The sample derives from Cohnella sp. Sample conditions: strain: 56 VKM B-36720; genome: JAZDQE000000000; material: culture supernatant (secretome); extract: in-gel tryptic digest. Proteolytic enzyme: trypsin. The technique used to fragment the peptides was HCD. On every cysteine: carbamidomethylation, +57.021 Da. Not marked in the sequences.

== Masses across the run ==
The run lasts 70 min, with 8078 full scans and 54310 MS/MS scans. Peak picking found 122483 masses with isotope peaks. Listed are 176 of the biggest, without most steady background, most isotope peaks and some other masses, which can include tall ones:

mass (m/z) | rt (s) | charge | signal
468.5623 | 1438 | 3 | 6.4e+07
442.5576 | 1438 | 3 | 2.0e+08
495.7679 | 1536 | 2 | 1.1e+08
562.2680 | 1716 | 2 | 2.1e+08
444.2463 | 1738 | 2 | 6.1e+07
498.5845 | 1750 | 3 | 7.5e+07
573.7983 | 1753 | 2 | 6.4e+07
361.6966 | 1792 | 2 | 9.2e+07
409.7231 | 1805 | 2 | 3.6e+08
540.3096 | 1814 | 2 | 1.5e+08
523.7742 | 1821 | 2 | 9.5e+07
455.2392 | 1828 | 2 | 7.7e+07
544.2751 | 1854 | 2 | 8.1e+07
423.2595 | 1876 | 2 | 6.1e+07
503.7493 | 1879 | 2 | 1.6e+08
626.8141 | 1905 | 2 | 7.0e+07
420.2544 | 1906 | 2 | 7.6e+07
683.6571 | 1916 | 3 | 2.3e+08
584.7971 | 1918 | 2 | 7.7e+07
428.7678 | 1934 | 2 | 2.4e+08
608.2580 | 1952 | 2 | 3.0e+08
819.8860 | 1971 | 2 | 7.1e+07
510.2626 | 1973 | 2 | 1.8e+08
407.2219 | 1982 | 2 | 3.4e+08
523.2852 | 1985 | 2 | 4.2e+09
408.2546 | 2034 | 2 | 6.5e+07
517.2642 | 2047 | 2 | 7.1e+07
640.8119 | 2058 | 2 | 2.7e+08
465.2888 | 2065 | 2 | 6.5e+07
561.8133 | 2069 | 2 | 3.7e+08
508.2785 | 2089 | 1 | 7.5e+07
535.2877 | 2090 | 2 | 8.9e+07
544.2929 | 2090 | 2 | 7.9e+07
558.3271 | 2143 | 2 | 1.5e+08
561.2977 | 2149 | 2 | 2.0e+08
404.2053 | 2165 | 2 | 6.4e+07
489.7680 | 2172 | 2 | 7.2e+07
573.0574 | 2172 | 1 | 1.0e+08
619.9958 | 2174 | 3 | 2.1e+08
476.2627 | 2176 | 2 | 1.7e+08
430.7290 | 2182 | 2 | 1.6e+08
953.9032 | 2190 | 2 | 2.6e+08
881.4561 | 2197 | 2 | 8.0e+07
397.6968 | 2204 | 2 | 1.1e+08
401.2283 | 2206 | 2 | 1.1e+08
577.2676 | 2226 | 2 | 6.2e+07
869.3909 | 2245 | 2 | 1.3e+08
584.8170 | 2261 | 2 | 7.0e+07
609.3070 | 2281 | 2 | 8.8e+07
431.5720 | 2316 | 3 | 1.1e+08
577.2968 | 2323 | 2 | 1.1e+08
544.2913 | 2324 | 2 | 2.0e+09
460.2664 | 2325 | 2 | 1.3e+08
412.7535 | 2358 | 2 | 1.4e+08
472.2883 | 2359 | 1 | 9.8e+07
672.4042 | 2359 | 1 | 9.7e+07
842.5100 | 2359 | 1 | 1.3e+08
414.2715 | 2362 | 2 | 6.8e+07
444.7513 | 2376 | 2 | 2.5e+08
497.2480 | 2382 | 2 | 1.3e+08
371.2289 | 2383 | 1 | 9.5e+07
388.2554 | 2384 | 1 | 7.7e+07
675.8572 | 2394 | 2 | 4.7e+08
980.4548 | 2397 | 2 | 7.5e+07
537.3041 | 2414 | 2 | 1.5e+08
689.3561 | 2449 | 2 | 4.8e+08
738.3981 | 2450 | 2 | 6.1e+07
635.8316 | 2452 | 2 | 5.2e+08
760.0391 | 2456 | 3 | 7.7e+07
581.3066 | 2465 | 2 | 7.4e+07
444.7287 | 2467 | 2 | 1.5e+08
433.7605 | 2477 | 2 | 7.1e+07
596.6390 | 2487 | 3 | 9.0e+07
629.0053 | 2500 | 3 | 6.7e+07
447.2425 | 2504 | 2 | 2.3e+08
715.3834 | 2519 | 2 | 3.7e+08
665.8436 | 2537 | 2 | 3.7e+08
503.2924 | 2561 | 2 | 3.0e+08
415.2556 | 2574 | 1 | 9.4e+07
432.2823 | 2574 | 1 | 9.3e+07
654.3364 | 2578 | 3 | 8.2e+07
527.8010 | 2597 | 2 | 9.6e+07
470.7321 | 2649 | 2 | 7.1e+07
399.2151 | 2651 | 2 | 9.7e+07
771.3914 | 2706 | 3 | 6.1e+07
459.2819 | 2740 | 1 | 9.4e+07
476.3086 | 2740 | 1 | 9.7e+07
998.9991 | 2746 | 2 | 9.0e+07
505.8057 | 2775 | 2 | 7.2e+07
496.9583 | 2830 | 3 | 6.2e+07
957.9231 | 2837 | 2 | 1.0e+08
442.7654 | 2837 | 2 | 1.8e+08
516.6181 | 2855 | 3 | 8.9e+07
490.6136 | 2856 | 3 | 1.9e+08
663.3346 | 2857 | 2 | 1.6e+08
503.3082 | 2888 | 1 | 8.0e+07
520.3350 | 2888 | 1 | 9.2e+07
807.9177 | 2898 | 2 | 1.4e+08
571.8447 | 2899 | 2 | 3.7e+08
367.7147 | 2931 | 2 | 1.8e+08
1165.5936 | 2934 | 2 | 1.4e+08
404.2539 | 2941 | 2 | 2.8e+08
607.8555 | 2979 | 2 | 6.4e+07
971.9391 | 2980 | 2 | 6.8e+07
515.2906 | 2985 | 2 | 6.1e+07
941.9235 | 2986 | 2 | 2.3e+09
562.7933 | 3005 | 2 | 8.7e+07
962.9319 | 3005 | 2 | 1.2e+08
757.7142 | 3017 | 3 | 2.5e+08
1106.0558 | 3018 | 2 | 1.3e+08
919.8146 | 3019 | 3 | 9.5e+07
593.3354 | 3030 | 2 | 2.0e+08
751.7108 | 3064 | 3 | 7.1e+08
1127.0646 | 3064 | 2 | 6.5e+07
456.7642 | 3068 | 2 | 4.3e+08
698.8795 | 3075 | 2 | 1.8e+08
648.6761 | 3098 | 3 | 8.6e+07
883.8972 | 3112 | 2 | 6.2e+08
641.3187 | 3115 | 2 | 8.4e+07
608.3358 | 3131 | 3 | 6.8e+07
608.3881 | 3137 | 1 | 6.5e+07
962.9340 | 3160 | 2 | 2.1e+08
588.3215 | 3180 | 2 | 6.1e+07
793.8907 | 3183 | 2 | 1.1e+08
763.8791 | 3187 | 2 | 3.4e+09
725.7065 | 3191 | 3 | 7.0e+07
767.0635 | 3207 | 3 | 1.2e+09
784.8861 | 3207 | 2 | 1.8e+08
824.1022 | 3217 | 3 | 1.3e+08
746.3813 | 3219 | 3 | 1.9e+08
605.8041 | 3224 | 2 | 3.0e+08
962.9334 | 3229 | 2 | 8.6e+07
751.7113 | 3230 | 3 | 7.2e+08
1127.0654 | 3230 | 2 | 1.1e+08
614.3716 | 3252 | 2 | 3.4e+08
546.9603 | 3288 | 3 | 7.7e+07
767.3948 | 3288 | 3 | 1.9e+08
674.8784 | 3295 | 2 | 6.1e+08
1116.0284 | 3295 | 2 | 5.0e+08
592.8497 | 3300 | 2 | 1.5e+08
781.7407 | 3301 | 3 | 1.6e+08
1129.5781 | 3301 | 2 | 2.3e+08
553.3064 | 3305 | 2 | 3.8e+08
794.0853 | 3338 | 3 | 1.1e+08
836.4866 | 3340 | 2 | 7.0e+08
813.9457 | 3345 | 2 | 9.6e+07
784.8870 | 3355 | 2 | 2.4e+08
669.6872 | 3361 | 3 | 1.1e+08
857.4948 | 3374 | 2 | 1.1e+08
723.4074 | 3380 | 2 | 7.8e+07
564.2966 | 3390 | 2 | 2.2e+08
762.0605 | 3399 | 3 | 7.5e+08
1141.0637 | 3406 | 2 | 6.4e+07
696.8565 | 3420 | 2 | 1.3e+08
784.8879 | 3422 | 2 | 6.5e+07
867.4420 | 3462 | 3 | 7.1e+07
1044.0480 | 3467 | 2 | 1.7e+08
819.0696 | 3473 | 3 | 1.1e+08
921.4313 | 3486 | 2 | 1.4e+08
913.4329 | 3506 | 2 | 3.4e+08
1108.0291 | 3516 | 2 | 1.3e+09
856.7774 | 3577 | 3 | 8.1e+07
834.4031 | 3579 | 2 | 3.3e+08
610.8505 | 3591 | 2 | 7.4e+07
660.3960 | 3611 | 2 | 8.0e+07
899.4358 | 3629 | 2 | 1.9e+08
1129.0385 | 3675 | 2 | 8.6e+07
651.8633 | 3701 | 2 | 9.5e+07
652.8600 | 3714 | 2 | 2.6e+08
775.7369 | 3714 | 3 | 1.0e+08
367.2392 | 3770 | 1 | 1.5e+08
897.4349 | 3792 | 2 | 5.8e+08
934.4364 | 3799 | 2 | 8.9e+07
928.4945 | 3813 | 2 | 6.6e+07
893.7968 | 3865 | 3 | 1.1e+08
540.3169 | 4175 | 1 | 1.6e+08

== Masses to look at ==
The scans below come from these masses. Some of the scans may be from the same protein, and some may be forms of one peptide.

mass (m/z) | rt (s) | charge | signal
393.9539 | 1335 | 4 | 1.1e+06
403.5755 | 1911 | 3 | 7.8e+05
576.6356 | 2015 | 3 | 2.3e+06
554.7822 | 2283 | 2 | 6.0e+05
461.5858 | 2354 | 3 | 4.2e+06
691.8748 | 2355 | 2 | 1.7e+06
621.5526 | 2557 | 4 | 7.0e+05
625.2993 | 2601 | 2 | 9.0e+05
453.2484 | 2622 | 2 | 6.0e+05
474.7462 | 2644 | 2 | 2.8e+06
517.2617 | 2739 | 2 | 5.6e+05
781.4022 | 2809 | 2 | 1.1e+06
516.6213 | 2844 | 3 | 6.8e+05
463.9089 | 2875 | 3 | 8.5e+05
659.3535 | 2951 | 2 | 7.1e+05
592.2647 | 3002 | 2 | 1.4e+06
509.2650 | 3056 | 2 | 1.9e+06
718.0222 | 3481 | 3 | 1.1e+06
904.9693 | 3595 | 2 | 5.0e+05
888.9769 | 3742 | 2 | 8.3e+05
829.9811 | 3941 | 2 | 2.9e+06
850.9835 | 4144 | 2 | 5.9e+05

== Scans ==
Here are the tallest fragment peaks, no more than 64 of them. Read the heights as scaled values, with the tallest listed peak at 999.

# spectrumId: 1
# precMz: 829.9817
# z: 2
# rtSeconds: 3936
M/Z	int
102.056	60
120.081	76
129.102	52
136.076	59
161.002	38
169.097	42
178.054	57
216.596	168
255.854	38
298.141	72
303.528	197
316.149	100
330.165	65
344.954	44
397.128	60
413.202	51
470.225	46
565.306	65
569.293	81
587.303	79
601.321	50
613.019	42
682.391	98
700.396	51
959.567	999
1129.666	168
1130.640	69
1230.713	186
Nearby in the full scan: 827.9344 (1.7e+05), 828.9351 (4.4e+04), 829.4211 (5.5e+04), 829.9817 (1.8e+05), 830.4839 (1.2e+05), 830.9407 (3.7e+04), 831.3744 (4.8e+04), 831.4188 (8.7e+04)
First choice: VSELTGIPIAIFSVGR
Est. probability: 0.90
Lower-ranked matches: n/a
Protein: Adenylosuccinate synthetase (purA, A0ABT6TRT8, Cohnella hashimotonis)
Labelled peaks: 102.056 E immonium; 120.081 F immonium; 169.097 b2-H2O; 298.141 b3-H2O; 316.149 b3; 330.165 internal-SEL; 565.306 y5; 569.293 b6-H2O; 587.303 b6; 700.396 b7; 959.567 y9; 1129.666 y11; 1230.713 y12

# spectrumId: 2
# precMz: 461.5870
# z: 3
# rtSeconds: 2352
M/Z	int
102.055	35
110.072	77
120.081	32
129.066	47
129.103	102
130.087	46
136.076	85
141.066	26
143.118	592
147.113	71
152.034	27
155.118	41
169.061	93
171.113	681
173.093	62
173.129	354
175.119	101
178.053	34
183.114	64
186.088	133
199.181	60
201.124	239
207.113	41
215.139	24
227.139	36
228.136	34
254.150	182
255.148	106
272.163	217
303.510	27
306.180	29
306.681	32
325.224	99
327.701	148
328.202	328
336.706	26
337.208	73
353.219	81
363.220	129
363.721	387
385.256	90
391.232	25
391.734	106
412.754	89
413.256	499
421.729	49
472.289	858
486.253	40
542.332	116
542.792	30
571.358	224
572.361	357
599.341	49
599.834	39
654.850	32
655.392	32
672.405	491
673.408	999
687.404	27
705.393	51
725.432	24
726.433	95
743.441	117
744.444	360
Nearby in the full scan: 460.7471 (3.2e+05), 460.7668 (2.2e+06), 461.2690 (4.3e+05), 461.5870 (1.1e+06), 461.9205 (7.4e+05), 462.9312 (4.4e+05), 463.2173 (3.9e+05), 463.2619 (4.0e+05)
First choice: GQLIEHYPANLK
Est. probability: 0.90
Lower-ranked matches: n/a
Protein: Adenylosuccinate synthetase (purA, A0ABT6TRT8, Cohnella hashimotonis)
Labelled peaks: 102.055 E immonium; 110.072 H immonium; 129.103 y1-H2O; 130.087 y1-NH3; 136.076 Y immonium; 147.113 y1; 169.061 b2-NH3; 186.088 b2; 421.729 y7++; 486.253 y8++; 542.332 y5; 542.792 y9++; 599.341 y10++; 654.850 y11-NH3++; 705.393 y6

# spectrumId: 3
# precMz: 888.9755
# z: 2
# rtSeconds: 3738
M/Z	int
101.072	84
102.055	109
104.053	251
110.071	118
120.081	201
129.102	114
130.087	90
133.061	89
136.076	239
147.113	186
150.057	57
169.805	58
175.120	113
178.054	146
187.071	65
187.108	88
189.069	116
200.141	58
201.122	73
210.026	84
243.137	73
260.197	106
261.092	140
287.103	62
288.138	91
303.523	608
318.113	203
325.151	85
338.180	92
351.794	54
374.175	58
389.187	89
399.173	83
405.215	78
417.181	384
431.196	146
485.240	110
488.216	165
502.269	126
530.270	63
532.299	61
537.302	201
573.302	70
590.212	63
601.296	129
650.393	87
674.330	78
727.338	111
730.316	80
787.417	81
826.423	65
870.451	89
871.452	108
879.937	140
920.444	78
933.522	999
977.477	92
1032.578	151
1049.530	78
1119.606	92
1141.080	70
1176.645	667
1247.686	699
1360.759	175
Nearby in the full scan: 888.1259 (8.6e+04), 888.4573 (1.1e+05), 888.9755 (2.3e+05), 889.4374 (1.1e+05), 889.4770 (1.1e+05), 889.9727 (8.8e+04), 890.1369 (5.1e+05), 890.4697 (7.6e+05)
First choice: VGMEIAGSVPWIGGYIK
Est. probability: 0.99
Lower-ranked matches: n/a
Protein: Cytochrome b6 (KB449_11085, A0ABT6TG17, Cohnella hashimotonis)
Labelled peaks: 102.055 E immonium; 104.053 M immonium; 129.102 a2; 130.087 y1-NH3; 136.076 Y immonium; 147.113 y1; 187.108 internal-SV; 189.069 internal-GM; 260.197 y2; 261.092 internal-ME; 288.138 b3; 318.113 internal-GME; 374.175 internal-MEI; 389.187 a4; 399.173 b4-H2O; 417.181 b4; 431.196 internal-GMEI; 502.269 a5; 530.270 b5; 537.302 y5; 573.302 a6; 601.296 b6; 650.393 y6; 674.330 internal-PWIGGY; 727.338 b8-H2O; 826.423 b9-H2O; 933.522 y8; 1032.578 y9; 1119.606 y10; 1176.645 y11; 1247.686 y12; 1360.759 y13

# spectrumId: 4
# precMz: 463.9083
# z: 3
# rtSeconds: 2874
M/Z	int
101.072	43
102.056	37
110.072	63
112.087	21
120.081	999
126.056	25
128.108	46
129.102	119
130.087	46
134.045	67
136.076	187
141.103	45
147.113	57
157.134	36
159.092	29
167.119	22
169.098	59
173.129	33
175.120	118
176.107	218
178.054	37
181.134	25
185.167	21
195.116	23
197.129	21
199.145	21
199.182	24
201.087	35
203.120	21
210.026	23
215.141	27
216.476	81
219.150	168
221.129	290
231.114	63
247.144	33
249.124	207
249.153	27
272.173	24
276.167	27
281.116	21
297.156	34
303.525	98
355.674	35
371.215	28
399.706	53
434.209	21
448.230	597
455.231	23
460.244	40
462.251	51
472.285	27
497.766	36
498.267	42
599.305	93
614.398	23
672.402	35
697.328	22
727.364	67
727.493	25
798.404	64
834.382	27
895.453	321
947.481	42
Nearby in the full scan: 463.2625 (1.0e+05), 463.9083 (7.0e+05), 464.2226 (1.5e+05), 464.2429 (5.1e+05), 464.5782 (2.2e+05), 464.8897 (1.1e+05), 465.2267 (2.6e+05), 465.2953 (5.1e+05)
First choice: FTFVPAQHWTR
Est. probability: 0.99
Lower-ranked matches: n/a
Protein: MBL fold metallo-hydrolase (KB449_04075, A0ABT6TBA2, Cohnella hashimotonis)
Labelled peaks: 101.072 Q immonium; 110.072 H immonium; 112.087 R-NH3 immonium; 120.081 F immonium; 141.103 internal-PA-CO; 159.092 W immonium; 169.098 internal-PA; 175.120 y1; 197.129 internal-VP; 219.150 internal-FV-CO; 221.129 a2; 231.114 b2-H2O; 247.144 internal-FV; 249.124 b2; 276.167 y2; 297.156 internal-PAQ; 355.674 y5-NH3++; 399.706 y6++; 448.230 y7++; 462.251 y3; 497.766 y8++; 498.267 y8++ M+1; 599.305 y4; 727.364 y5; 798.404 y6; 895.453 y7

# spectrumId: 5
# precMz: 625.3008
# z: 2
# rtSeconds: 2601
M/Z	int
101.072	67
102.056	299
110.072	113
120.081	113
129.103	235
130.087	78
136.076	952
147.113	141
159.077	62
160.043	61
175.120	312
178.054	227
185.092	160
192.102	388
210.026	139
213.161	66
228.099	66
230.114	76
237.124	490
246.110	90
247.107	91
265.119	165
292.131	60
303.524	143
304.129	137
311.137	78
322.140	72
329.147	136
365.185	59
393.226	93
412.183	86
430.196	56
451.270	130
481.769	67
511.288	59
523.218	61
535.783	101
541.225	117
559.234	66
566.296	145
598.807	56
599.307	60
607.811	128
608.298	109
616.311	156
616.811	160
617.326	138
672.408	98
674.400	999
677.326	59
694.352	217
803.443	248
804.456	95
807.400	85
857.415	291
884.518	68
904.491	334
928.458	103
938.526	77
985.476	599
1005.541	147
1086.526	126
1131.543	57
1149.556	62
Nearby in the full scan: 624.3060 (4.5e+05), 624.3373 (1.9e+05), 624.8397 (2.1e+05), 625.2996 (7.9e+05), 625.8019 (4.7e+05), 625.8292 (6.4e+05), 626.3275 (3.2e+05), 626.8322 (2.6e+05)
First choice: YTGAYQDYLR
Est. probability: 0.99
Lower-ranked matches: n/a
Protein: serine-type D-Ala-D-Ala carboxypeptidase (KB449_10620, A0ABT6TF94, Cohnella hashimotonis)
Labelled peaks: 101.072 Q immonium; 136.076 Y immonium; 175.120 y1; 230.114 internal-TGA; 237.124 a2; 247.107 b2-H2O; 265.119 b2; 292.131 internal-GAY; 304.129 b3-H2O; 322.140 b3; 451.270 y3; 566.296 y4; 677.326 y5-NH3; 694.352 y5; 857.415 y6; 928.458 y7; 985.476 y8; 1086.526 y9
Likely also present: SGTTTEPAIAFR, charge 2, m/z 625.83; its peaks: 246.110 b3; 393.226 y3; 674.400 y6; 803.443 y7; 904.491 y8; 1005.541 y9

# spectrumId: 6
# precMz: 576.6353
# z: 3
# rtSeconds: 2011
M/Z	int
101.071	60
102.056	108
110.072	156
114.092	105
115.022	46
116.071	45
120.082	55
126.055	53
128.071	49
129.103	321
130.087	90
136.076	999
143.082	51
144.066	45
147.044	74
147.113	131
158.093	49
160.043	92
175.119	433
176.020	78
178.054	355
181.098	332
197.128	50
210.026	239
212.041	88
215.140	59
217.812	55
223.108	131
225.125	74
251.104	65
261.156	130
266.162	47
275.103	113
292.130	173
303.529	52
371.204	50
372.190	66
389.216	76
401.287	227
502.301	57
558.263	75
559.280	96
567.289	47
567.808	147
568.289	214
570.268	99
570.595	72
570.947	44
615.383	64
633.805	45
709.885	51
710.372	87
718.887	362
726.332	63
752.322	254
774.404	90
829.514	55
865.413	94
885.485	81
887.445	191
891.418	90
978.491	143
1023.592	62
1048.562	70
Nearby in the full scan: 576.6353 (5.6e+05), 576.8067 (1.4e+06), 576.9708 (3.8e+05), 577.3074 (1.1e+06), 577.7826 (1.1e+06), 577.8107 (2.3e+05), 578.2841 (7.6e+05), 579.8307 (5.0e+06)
First choice: YQGGNNAGHTILIQNK
Est. probability: 0.99
Lower-ranked matches: n/a
Protein: Adenylosuccinate synthetase (purA, A0ABT6TRT8, Cohnella hashimotonis)
Labelled peaks: 101.071 Q immonium; 110.072 H immonium; 129.103 y1-H2O; 130.087 y1-NH3; 136.076 Y immonium; 147.113 y1; 261.156 y2; 275.103 b2-NH3; 292.130 b2; 371.204 y3-H2O; 372.190 y3-NH3; 389.216 y3; 502.301 y4; 615.383 y5; 709.885 y14-H2O++; 710.372 y14-NH3++; 718.887 y14++; 774.404 y15-NH3++; 829.514 y7; 1023.592 y9

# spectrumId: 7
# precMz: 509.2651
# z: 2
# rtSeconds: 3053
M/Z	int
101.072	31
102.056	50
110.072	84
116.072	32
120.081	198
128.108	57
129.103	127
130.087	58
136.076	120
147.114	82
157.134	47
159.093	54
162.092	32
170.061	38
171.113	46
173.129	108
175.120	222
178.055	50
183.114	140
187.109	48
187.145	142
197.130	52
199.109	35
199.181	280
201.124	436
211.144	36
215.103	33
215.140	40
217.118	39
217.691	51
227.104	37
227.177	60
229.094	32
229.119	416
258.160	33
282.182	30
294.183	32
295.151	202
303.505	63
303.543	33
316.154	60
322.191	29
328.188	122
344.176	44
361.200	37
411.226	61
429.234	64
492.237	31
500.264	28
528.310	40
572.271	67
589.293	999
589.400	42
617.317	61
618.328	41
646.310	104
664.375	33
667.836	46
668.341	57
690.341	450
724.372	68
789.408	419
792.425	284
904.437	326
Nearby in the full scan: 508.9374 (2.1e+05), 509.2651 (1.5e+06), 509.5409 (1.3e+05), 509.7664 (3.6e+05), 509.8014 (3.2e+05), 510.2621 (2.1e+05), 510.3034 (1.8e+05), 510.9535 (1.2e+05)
First choice: LDVTPMWR
Est. probability: 0.99
Lower-ranked matches: n/a
Protein: Cytochrome b6 (KB449_11085, A0ABT6TG17, Cohnella hashimotonis)
Labelled peaks: 159.093 W immonium; 171.113 internal-TP-CO; 175.120 y1; 187.109 internal-DV-CO; 199.109 internal-TP; 201.124 a2; 215.103 internal-DV; 229.119 b2; 295.151 y4++; 316.154 internal-DVT; 328.188 b3; 344.176 y2-NH3; 361.200 y2; 411.226 b4-H2O; 429.234 b4; 492.237 y3; 500.264 parent-H2O++; 572.271 y4-NH3; 589.293 y4; 690.341 y5; 789.408 y6; 904.437 y7

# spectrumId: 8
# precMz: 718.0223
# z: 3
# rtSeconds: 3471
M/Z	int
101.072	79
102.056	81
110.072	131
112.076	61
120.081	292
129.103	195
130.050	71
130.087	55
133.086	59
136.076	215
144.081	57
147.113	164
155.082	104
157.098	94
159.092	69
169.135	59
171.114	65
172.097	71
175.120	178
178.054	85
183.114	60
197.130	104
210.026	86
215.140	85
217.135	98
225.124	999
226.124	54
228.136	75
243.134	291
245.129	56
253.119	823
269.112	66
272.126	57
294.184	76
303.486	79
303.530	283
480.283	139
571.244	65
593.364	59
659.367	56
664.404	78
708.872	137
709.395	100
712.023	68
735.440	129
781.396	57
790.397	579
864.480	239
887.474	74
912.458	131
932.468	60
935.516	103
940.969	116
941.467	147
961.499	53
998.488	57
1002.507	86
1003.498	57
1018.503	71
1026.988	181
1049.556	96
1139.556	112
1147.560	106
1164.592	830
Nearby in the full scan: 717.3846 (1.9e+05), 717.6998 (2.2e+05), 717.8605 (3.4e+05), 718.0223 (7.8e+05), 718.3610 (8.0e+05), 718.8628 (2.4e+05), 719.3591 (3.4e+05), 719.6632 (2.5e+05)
First choice: no confident match

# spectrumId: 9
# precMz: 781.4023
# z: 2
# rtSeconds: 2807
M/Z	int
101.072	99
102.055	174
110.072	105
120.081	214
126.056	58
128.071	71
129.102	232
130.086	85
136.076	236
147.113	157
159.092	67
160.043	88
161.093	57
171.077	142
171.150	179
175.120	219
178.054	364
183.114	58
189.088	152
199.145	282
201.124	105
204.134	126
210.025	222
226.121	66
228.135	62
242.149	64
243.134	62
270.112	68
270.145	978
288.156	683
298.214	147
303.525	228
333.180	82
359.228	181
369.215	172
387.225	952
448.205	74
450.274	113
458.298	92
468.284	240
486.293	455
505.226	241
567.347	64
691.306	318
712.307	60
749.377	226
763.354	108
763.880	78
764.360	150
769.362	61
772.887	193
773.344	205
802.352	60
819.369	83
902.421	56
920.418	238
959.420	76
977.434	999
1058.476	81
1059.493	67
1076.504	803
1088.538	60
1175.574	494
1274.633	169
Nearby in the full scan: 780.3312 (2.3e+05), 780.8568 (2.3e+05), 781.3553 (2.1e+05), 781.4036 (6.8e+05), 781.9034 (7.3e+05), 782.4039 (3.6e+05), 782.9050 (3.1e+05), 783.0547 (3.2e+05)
First choice: STVVVVGTQWGDEGK
Est. probability: 0.99
Lower-ranked matches: n/a
Protein: Adenylosuccinate synthetase (purA, A0ABT6TRT8, Cohnella hashimotonis)
Labelled peaks: 101.072 Q immonium; 102.055 E immonium; 129.102 y1-H2O; 130.086 y1-NH3; 147.113 y1; 159.092 W immonium; 161.093 a2; 171.077 b2-H2O; 171.150 internal-VV-CO; 183.114 internal-TV-H2O; 189.088 b2; 199.145 internal-VV; 201.124 internal-TV; 204.134 y2; 270.145 b3-H2O; 288.156 b3; 298.214 internal-VVV; 333.180 y3; 359.228 a4; 369.215 b4-H2O; 387.225 b4; 448.205 y4; 458.298 a5; 468.284 b5-H2O; 486.293 b5; 505.226 y5; 567.347 b6-H2O; 691.306 y6; 772.887 parent-NH3++; 819.369 y7; 920.418 y8; 959.420 y9-H2O; 977.434 y9; 1076.504 y10; 1175.574 y11; 1274.633 y12

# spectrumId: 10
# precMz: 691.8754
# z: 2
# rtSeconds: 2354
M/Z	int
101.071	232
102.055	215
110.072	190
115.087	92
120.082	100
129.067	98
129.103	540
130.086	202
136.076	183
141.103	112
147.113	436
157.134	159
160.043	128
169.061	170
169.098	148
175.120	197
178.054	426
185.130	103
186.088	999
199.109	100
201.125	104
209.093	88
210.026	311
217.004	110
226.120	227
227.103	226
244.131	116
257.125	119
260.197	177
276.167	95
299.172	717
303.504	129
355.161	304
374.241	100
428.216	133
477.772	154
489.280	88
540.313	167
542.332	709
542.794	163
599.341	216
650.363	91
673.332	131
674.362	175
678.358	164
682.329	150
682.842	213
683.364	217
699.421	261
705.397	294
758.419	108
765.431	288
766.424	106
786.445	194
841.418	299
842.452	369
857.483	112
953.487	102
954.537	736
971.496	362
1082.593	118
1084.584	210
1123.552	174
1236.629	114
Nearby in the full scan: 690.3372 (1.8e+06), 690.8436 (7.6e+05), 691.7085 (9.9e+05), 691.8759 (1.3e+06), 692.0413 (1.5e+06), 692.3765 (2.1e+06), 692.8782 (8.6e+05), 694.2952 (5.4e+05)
Same neutral mass as scan 2, at another charge and at about the same time. Shared peaks include scan 2's b2, y1, y5, y6, y9++ and y10++.
First choice: GQLIEHYPANLK
Est. probability: 0.99
Lower-ranked matches: n/a
Protein: Adenylosuccinate synthetase (purA, A0ABT6TRT8, Cohnella hashimotonis)
Labelled peaks: 101.071 Q immonium; 102.055 E immonium; 110.072 H immonium; 129.103 y1-H2O; 130.086 y1-NH3; 136.076 Y immonium; 141.103 internal-PA-CO; 147.113 y1; 169.061 b2-NH3; 169.098 internal-PA; 186.088 b2; 260.197 y2; 299.172 b3; 374.241 y3; 542.332 y5; 542.794 y9++; 599.341 y10++; 650.363 a6; 678.358 b6; 683.364 parent-NH3++; 705.397 y6; 841.418 b7; 842.452 y7; 953.487 y8-H2O; 971.496 y8; 1084.584 y9; 1123.552 b10; 1236.629 b11

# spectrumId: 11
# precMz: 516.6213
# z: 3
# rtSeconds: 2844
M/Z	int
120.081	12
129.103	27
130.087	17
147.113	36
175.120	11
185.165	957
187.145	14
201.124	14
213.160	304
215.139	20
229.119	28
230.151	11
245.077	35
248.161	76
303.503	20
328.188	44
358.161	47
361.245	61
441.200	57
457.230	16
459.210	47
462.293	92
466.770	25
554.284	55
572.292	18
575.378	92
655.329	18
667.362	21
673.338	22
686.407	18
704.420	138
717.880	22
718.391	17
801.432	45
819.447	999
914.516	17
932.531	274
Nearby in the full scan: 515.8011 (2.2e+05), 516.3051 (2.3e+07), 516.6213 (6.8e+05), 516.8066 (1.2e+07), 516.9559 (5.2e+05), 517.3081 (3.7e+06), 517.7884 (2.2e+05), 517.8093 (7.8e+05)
First choice: ITDFLAEKADVVAR
Est. probability: 0.60
Lower-ranked matches: TIDELVQVADAFVK (0.05); anything else (0.35)
Protein: Adenylosuccinate synthetase (purA, A0ABT6TRT8, Cohnella hashimotonis), if the peptide is right
Labelled peaks, taking the likeliest candidate: 120.081 F immonium; 175.120 y1; 187.145 a2; 215.139 b2; 667.362 y12++; 717.880 y13++

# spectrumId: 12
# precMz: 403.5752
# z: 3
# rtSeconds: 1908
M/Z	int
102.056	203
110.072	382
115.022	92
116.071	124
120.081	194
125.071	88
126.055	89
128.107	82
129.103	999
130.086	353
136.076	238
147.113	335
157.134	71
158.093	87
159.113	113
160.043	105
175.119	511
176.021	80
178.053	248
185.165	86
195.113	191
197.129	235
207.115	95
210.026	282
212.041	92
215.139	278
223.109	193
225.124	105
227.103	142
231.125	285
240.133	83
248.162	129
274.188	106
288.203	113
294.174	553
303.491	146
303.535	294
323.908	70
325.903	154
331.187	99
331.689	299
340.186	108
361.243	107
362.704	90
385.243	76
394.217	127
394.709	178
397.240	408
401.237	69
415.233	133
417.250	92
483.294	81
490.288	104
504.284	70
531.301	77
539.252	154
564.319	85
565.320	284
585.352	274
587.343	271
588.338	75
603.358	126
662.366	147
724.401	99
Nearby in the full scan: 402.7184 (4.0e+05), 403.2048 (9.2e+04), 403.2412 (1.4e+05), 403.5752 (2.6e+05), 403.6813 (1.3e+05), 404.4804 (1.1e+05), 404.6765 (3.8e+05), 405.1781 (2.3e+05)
First choice: ELLKHPEITK picked at isotope +1
Est. probability: 0.99
Lower-ranked matches: n/a
Protein: serine-type D-Ala-D-Ala carboxypeptidase (KB449_10620, A0ABT6TF94, Cohnella hashimotonis)
Labelled peaks: 102.056 a1; 110.072 H immonium; 116.071 y2-NH3++; 129.103 y1-H2O; 130.086 y1-NH3; 147.113 y1; 215.139 a2; 225.124 b2-H2O; 248.162 y2; 294.174 y5++; 340.186 internal-PEI; 361.243 y3; 362.704 y6++; 397.240 parent-H2O+++; 415.233 b7-H2O++; 483.294 y8++; 490.288 y4; 531.301 b9++; 587.343 y5; 603.358 b5-H2O; 724.401 y6

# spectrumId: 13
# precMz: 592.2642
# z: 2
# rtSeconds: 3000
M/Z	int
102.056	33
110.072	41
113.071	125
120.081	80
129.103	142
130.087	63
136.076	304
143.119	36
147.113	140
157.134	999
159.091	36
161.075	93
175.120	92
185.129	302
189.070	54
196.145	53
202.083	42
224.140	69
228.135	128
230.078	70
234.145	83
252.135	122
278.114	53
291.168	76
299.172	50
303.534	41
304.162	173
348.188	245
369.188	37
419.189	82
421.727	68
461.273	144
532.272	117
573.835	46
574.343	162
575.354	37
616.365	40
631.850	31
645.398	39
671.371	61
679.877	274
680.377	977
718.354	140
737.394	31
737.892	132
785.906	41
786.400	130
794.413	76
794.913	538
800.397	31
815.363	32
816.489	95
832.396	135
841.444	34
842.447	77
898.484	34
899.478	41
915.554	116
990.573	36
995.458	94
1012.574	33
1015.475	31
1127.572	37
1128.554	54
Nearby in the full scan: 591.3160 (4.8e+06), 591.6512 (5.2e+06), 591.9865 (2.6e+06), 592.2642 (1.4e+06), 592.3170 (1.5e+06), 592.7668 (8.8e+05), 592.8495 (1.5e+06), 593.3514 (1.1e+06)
First choice: GMYNWIDER
Est. probability: 0.99
Lower-ranked matches: n/a
Protein: Cytochrome b6 (KB449_11085, A0ABT6TG17, Cohnella hashimotonis)
Labelled peaks: 102.056 E immonium; 136.076 Y immonium; 159.091 W immonium; 161.075 a2; 175.120 y1; 189.070 b2; 304.162 y2; 419.189 y3; 532.272 y4; 718.354 y5; 815.363 y6-NH3; 832.396 y6; 995.458 y7

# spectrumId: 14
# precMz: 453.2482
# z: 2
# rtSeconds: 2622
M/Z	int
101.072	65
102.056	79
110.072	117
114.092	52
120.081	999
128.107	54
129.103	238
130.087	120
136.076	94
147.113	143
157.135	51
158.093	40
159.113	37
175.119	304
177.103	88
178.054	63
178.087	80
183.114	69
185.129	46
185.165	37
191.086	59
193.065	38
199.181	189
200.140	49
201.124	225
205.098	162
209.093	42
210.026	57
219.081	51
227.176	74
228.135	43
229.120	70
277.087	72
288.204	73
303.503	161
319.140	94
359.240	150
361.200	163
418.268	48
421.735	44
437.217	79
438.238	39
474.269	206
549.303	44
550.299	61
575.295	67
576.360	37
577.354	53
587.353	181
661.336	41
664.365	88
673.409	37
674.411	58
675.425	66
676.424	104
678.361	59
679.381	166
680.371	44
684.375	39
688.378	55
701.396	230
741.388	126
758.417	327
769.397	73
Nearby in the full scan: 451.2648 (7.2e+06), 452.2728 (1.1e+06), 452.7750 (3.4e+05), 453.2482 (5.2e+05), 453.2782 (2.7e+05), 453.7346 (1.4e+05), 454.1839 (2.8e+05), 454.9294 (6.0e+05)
First choice: FGNLDAIR
Est. probability: 0.99
Lower-ranked matches: n/a
Protein: MBL fold metallo-hydrolase (KB449_04075, A0ABT6TBA2, Cohnella hashimotonis)
Labelled peaks: 120.081 F immonium; 157.135 internal-AI-CO; 158.093 y1-NH3; 175.119 y1; 177.103 a2; 185.129 internal-AI; 200.140 internal-NL-CO; 201.124 internal-LD-CO; 205.098 b2; 228.135 internal-NL; 229.120 internal-LD; 288.204 y2; 319.140 b3; 359.240 y3; 474.269 y4; 587.353 y5; 684.375 y6-NH3; 701.396 y6; 741.388 y7-NH3; 758.417 y7

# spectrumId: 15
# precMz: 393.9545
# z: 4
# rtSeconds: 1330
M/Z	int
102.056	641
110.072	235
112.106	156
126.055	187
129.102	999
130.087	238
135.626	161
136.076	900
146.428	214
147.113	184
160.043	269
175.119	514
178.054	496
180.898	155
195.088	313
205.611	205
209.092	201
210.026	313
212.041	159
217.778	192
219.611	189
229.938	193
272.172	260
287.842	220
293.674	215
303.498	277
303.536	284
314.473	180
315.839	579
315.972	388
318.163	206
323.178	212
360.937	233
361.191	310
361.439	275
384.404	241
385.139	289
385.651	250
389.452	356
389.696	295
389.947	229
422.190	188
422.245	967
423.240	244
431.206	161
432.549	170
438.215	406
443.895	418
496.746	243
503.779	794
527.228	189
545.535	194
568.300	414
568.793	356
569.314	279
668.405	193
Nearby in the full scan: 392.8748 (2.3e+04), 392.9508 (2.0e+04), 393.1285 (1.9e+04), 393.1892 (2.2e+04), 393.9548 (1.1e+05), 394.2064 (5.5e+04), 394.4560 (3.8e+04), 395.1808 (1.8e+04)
First choice: DKGHEYGTVTGRPR
Est. probability: 0.95
Lower-ranked matches: n/a
Protein: Adenylosuccinate synthetase (purA, A0ABT6TRT8, Cohnella hashimotonis)
Labelled peaks: 102.056 E immonium; 110.072 H immonium; 136.076 Y immonium; 175.119 y1; 219.611 b4++; 272.172 y2; 293.674 y5++; 389.452 parent-H2O++++; 389.696 parent-NH3++++; 389.947 parent-NH3++++ M+1; 422.245 y8++; 438.215 b4; 443.895 y12+++; 503.779 y9++; 568.300 y10++; 569.314 y5-NH3

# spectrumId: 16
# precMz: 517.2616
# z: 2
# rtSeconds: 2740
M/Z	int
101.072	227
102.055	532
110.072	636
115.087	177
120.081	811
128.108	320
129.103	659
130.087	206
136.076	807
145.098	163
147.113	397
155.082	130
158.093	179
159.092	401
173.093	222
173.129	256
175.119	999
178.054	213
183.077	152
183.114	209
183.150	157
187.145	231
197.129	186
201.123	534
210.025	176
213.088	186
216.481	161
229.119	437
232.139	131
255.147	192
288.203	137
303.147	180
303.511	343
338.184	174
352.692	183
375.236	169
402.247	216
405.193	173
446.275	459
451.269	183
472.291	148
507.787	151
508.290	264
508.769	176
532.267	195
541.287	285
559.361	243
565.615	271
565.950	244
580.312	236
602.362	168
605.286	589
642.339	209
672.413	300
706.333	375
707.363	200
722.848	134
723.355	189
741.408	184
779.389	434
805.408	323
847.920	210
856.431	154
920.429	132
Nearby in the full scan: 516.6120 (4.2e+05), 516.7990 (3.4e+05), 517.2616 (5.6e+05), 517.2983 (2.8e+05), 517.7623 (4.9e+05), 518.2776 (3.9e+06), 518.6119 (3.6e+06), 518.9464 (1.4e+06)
Compared with scan 7, the neutral mass is about 15.99 Da heavier. The peaks in common include scan 7's b2 and y1. Moved by the same mass, divided by the ion's charge: scan 7's y4 to 605.286, y4++ to 303.147, y5 to 706.333, y6 to 805.408, y7 to 920.429.
First choice: LDVTPM(ox)WR
Est. probability: 0.98
Lower-ranked matches: n/a
Protein: Cytochrome b6 (KB449_11085, A0ABT6TG17, Cohnella hashimotonis)
Labelled peaks: 158.093 y1-NH3; 159.092 W immonium; 175.119 y1; 201.123 a2; 229.119 b2; 303.147 y4++; 541.287 y4-CH4SO; 605.286 y4; 642.339 y5-CH4SO; 706.333 y5; 741.408 y6-CH4SO; 805.408 y6; 856.431 y7-CH4SO; 920.429 y7

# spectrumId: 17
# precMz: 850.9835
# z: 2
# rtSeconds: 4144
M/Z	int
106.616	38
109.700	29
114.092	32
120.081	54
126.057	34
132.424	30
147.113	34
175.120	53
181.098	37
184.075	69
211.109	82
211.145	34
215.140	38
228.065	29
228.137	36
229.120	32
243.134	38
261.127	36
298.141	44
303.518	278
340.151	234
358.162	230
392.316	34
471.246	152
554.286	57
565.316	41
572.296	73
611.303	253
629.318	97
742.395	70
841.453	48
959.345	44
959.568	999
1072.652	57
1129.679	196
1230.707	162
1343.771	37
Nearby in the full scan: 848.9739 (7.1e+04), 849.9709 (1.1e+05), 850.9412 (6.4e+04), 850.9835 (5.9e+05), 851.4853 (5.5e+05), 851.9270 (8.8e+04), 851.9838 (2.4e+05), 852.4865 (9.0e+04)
Relative to scan 1, this peptide measures about 42.00 Da heavier. Recurring here: that scan's y5, y9, y11 and y12. Moved by the same mass: that scan's b3 to 358.162, b6 to 629.318, b7 to 742.395.
First choice: (ac)-VSELTGIPIAIFSVGR
Est. probability: 0.85
Lower-ranked matches: anything else (0.15)
Protein: Adenylosuccinate synthetase (purA, A0ABT6TRT8, Cohnella hashimotonis)
Labelled peaks: 114.092 a1; 120.081 F immonium; 175.120 y1; 211.109 b2-H2O; 211.145 internal-IP; 215.140 internal-LT; 229.120 b2; 243.134 internal-EL; 340.151 b3-H2O; 358.162 b3; 471.246 b4; 554.286 b5-H2O; 565.316 y5; 572.296 b5; 611.303 b6-H2O; 629.318 b6; 742.395 b7; 959.568 y9; 1072.652 y10; 1129.679 y11; 1230.707 y12

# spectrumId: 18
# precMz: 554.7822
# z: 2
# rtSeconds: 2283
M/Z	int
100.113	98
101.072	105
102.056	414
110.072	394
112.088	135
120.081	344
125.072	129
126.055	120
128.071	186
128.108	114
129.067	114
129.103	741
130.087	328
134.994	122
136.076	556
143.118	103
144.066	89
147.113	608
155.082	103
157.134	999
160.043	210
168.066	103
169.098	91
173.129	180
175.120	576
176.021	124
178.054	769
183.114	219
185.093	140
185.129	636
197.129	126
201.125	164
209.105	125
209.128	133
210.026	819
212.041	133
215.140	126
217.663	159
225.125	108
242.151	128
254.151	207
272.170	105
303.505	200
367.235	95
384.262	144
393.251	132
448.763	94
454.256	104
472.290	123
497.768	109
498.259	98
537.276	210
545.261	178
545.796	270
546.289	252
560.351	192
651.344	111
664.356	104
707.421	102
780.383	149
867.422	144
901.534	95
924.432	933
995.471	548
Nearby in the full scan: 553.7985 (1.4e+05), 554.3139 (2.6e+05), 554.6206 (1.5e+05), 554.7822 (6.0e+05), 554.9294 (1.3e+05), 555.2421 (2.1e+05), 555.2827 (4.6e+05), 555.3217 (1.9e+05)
First choice: LAGSEEEFVK
Est. probability: 0.99
Lower-ranked matches: n/a
Protein: serine-type D-Ala-D-Ala carboxypeptidase (KB449_10620, A0ABT6TF94, Cohnella hashimotonis)
Labelled peaks: 102.056 E immonium; 120.081 F immonium; 129.103 y1-H2O; 130.087 y1-NH3; 147.113 y1; 157.134 a2; 185.129 b2; 242.151 b3; 393.251 y3; 780.383 y6; 924.432 y8; 995.471 y9

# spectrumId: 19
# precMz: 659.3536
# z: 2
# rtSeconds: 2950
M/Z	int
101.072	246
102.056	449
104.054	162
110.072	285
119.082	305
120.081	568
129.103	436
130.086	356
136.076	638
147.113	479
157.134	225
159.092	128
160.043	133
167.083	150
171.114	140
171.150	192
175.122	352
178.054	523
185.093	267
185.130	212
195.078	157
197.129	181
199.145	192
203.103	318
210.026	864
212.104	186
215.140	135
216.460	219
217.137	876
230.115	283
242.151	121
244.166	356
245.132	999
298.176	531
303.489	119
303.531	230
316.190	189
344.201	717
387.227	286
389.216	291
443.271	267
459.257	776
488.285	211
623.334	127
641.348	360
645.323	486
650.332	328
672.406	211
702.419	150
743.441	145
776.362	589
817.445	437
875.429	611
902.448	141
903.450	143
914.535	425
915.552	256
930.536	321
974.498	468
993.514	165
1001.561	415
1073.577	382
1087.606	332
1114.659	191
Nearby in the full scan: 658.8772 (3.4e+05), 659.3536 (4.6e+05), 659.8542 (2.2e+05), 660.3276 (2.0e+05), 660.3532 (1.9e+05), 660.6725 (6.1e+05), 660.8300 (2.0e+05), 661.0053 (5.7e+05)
First choice: MIVVVMGEPNTK
Est. probability: 0.99
Lower-ranked matches: n/a
Protein: serine-type D-Ala-D-Ala carboxypeptidase (KB449_10620, A0ABT6TF94, Cohnella hashimotonis)
Labelled peaks: 102.056 E immonium; 104.054 M immonium; 129.103 y1-H2O; 130.086 y1-NH3; 147.113 y1; 217.137 a2; 245.132 b2; 344.201 b3; 443.271 b4; 459.257 y4; 645.323 y6; 776.362 y7; 875.429 y8; 974.498 y9; 1073.577 y10
Likely also present: TTIAIDTIVNQK, charge 2, m/z 658.88; its peaks: 203.103 b2; 316.190 b3; 387.227 b4; 389.216 y3; 488.285 y4; 702.419 y6; 817.445 y7; 1001.561 y9

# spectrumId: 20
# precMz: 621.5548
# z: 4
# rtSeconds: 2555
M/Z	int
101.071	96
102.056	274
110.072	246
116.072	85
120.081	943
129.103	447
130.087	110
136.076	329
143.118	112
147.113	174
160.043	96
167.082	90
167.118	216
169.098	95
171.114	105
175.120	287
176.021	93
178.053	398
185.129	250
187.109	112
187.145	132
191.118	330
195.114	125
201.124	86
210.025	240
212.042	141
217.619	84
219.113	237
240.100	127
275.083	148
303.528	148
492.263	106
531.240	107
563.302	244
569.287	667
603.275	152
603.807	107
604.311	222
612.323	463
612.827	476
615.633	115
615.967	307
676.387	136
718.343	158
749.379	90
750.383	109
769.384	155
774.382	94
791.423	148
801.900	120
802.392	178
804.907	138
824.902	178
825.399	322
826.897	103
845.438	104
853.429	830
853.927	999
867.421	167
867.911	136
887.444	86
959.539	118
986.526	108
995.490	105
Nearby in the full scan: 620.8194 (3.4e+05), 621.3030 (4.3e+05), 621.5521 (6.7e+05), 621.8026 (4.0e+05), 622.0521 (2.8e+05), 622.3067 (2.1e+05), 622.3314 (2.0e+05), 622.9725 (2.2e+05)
First choice: FANCNGLPAAGHVSSAHDIAVMSR picked at isotope +1
Est. probability: 0.80
Lower-ranked matches: FANCN(deam)GLPAAGHVSSAHDIAVMSR (0.10)
Protein: serine-type D-Ala-D-Ala carboxypeptidase (KB449_10620, A0ABT6TF94, Cohnella hashimotonis)
Labelled peaks, taking the likeliest candidate: 110.072 H immonium; 120.081 F immonium; 175.120 y1; 191.118 a2; 219.113 b2; 492.263 y4; 563.302 y5; 569.287 y17+++; 676.387 y6; 769.384 y15++; 774.382 y7-NH3; 791.423 y7; 804.907 y16++; 853.429 y17++; 853.927 y17++ M+1; 995.490 y20++

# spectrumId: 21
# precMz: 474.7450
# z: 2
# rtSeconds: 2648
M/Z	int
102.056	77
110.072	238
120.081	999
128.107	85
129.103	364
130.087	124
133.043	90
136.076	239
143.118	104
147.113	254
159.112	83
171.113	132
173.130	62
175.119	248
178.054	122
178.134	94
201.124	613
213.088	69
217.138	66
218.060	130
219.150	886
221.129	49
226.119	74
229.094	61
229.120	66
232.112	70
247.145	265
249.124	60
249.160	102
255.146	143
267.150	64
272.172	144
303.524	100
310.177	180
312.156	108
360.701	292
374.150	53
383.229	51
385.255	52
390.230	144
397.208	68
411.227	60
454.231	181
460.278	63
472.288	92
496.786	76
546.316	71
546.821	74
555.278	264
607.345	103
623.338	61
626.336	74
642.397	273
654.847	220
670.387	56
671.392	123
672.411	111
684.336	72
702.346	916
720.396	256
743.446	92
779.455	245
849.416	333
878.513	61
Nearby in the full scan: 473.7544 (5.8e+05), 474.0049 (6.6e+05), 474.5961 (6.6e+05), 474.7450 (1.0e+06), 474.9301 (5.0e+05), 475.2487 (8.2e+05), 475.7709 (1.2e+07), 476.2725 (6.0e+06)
First choice: VFFTGSYK
Est. probability: 0.99
Lower-ranked matches: n/a
Protein: Cytochrome b6 (KB449_11085, A0ABT6TG17, Cohnella hashimotonis)
Labelled peaks: 120.081 F immonium; 129.103 y1-H2O; 130.087 y1-NH3; 136.076 Y immonium; 147.113 y1; 219.150 a2; 221.129 internal-FT-CO; 247.145 b2; 249.124 internal-FT; 310.177 y2; 397.208 y3; 454.231 y4; 555.278 y5; 684.336 y6-H2O; 702.346 y6; 849.416 y7

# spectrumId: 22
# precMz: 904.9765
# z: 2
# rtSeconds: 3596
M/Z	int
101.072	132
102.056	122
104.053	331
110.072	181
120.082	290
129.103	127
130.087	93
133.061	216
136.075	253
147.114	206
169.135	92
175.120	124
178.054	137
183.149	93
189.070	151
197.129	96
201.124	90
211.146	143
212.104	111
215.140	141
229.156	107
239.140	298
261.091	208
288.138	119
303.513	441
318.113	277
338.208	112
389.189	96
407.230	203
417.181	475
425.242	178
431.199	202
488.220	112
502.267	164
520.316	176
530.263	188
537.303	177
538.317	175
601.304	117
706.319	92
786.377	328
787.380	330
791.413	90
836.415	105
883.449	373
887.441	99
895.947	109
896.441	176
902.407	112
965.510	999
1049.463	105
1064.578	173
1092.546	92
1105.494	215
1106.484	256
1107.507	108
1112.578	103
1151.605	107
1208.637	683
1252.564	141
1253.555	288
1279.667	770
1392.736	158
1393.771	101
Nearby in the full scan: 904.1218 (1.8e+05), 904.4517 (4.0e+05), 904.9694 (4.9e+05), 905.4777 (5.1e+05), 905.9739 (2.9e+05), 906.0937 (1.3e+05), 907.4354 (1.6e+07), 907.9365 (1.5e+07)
Against scan 3, this peptide measures about 32.00 Da heavier. Recurring here: that scan's b3, b4, b5, b6, y1 and y5. Moved by the same mass: that scan's y8 to 965.510, y9 to 1064.578, y10 to 1151.605, y11 to 1208.637, y12 to 1279.667.
First choice: VGMEIAGSVPW(diox)IGGYIK
Est. probability: 0.85
Lower-ranked matches: anything else (0.15)
Protein: Cytochrome b6 (KB449_11085, A0ABT6TG17, Cohnella hashimotonis)
Labelled peaks: 102.056 E immonium; 104.053 M immonium; 129.103 a2; 130.087 y1-NH3; 136.075 Y immonium; 147.114 y1; 169.135 internal-VP-CO; 189.070 internal-GM; 197.129 internal-VP; 261.091 internal-ME; 288.138 b3; 318.113 internal-GME; 389.189 a4; 417.181 b4; 431.199 internal-GMEI; 502.267 a5; 530.263 b5; 537.303 y5; 601.304 b6; 706.319 internal-PW(diox)IGGY; 895.947 parent-H2O++; 896.441 parent-NH3++; 965.510 y8; 1064.578 y9; 1151.605 y10; 1208.637 y11; 1279.667 y12; 1392.736 y13

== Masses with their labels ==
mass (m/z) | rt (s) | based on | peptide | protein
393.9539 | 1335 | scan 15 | DKGHEYGTVTGRPR | purA
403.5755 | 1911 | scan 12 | ELLKHPEITK picked at isotope +1 | serine-type D-Ala-D-Ala carboxypeptidase (A0ABT6TF94)
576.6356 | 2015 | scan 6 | YQGGNNAGHTILIQNK | purA
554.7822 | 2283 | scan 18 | LAGSEEEFVK | serine-type D-Ala-D-Ala carboxypeptidase (A0ABT6TF94)
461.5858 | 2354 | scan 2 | GQLIEHYPANLK | purA
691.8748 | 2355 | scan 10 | GQLIEHYPANLK | purA
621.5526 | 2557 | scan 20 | FANCNGLPAAGHVSSAHDIAVMSR picked at isotope +1 (uncertain) | serine-type D-Ala-D-Ala carboxypeptidase (A0ABT6TF94)
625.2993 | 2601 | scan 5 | YTGAYQDYLR | serine-type D-Ala-D-Ala carboxypeptidase (A0ABT6TF94)
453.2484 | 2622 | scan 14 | FGNLDAIR | MBL fold metallo-hydrolase (A0ABT6TBA2)
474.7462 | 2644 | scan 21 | VFFTGSYK | Cytochrome b6 (A0ABT6TG17)
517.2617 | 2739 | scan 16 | LDVTPM(ox)WR | Cytochrome b6 (A0ABT6TG17)
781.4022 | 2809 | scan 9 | STVVVVGTQWGDEGK | purA
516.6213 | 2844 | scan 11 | ITDFLAEKADVVAR (uncertain) | purA, if the peptide is right
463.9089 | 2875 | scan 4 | FTFVPAQHWTR | MBL fold metallo-hydrolase (A0ABT6TBA2)
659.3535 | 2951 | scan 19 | MIVVVMGEPNTK | serine-type D-Ala-D-Ala carboxypeptidase (A0ABT6TF94)
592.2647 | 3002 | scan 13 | GMYNWIDER | Cytochrome b6 (A0ABT6TG17)
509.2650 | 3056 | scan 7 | LDVTPMWR | Cytochrome b6 (A0ABT6TG17)
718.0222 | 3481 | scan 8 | unlabelled | -
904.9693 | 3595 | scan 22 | VGMEIAGSVPW(diox)IGGYIK | Cytochrome b6 (A0ABT6TG17)
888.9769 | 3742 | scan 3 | VGMEIAGSVPWIGGYIK | Cytochrome b6 (A0ABT6TG17)
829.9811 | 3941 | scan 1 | VSELTGIPIAIFSVGR | purA
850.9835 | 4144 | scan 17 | (ac)-VSELTGIPIAIFSVGR | purA

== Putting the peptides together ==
- Scans 1, 2, 6, 9, 10, 15 and 17: 5 peptides of Adenylosuccinate synthetase (purA, A0ABT6TRT8, Cohnella hashimotonis). These scans cover residues 2-16, 33-48, 291-304, 350-361 and 400-415 of its 428 residues. Scan 11 may belong here too.
- Scans 3, 7, 13, 16, 21 and 22: 4 peptides of Cytochrome b6 (KB449_11085, A0ABT6TG17, Cohnella hashimotonis). These scans cover residues 4-20, 112-119 and 158-174 of its 223 residues.
- Scans 4 and 14: 2 peptides of MBL fold metallo-hydrolase (KB449_04075, A0ABT6TBA2, Cohnella hashimotonis). These scans cover residues 6-13 and 168-178 of its 323 residues.
- Scans 5, 12, 18, 19 and 20: 5 peptides of serine-type D-Ala-D-Ala carboxypeptidase (KB449_10620, A0ABT6TF94, Cohnella hashimotonis). These scans cover residues 127-136, 152-195 and 243-254 of its 381 residues.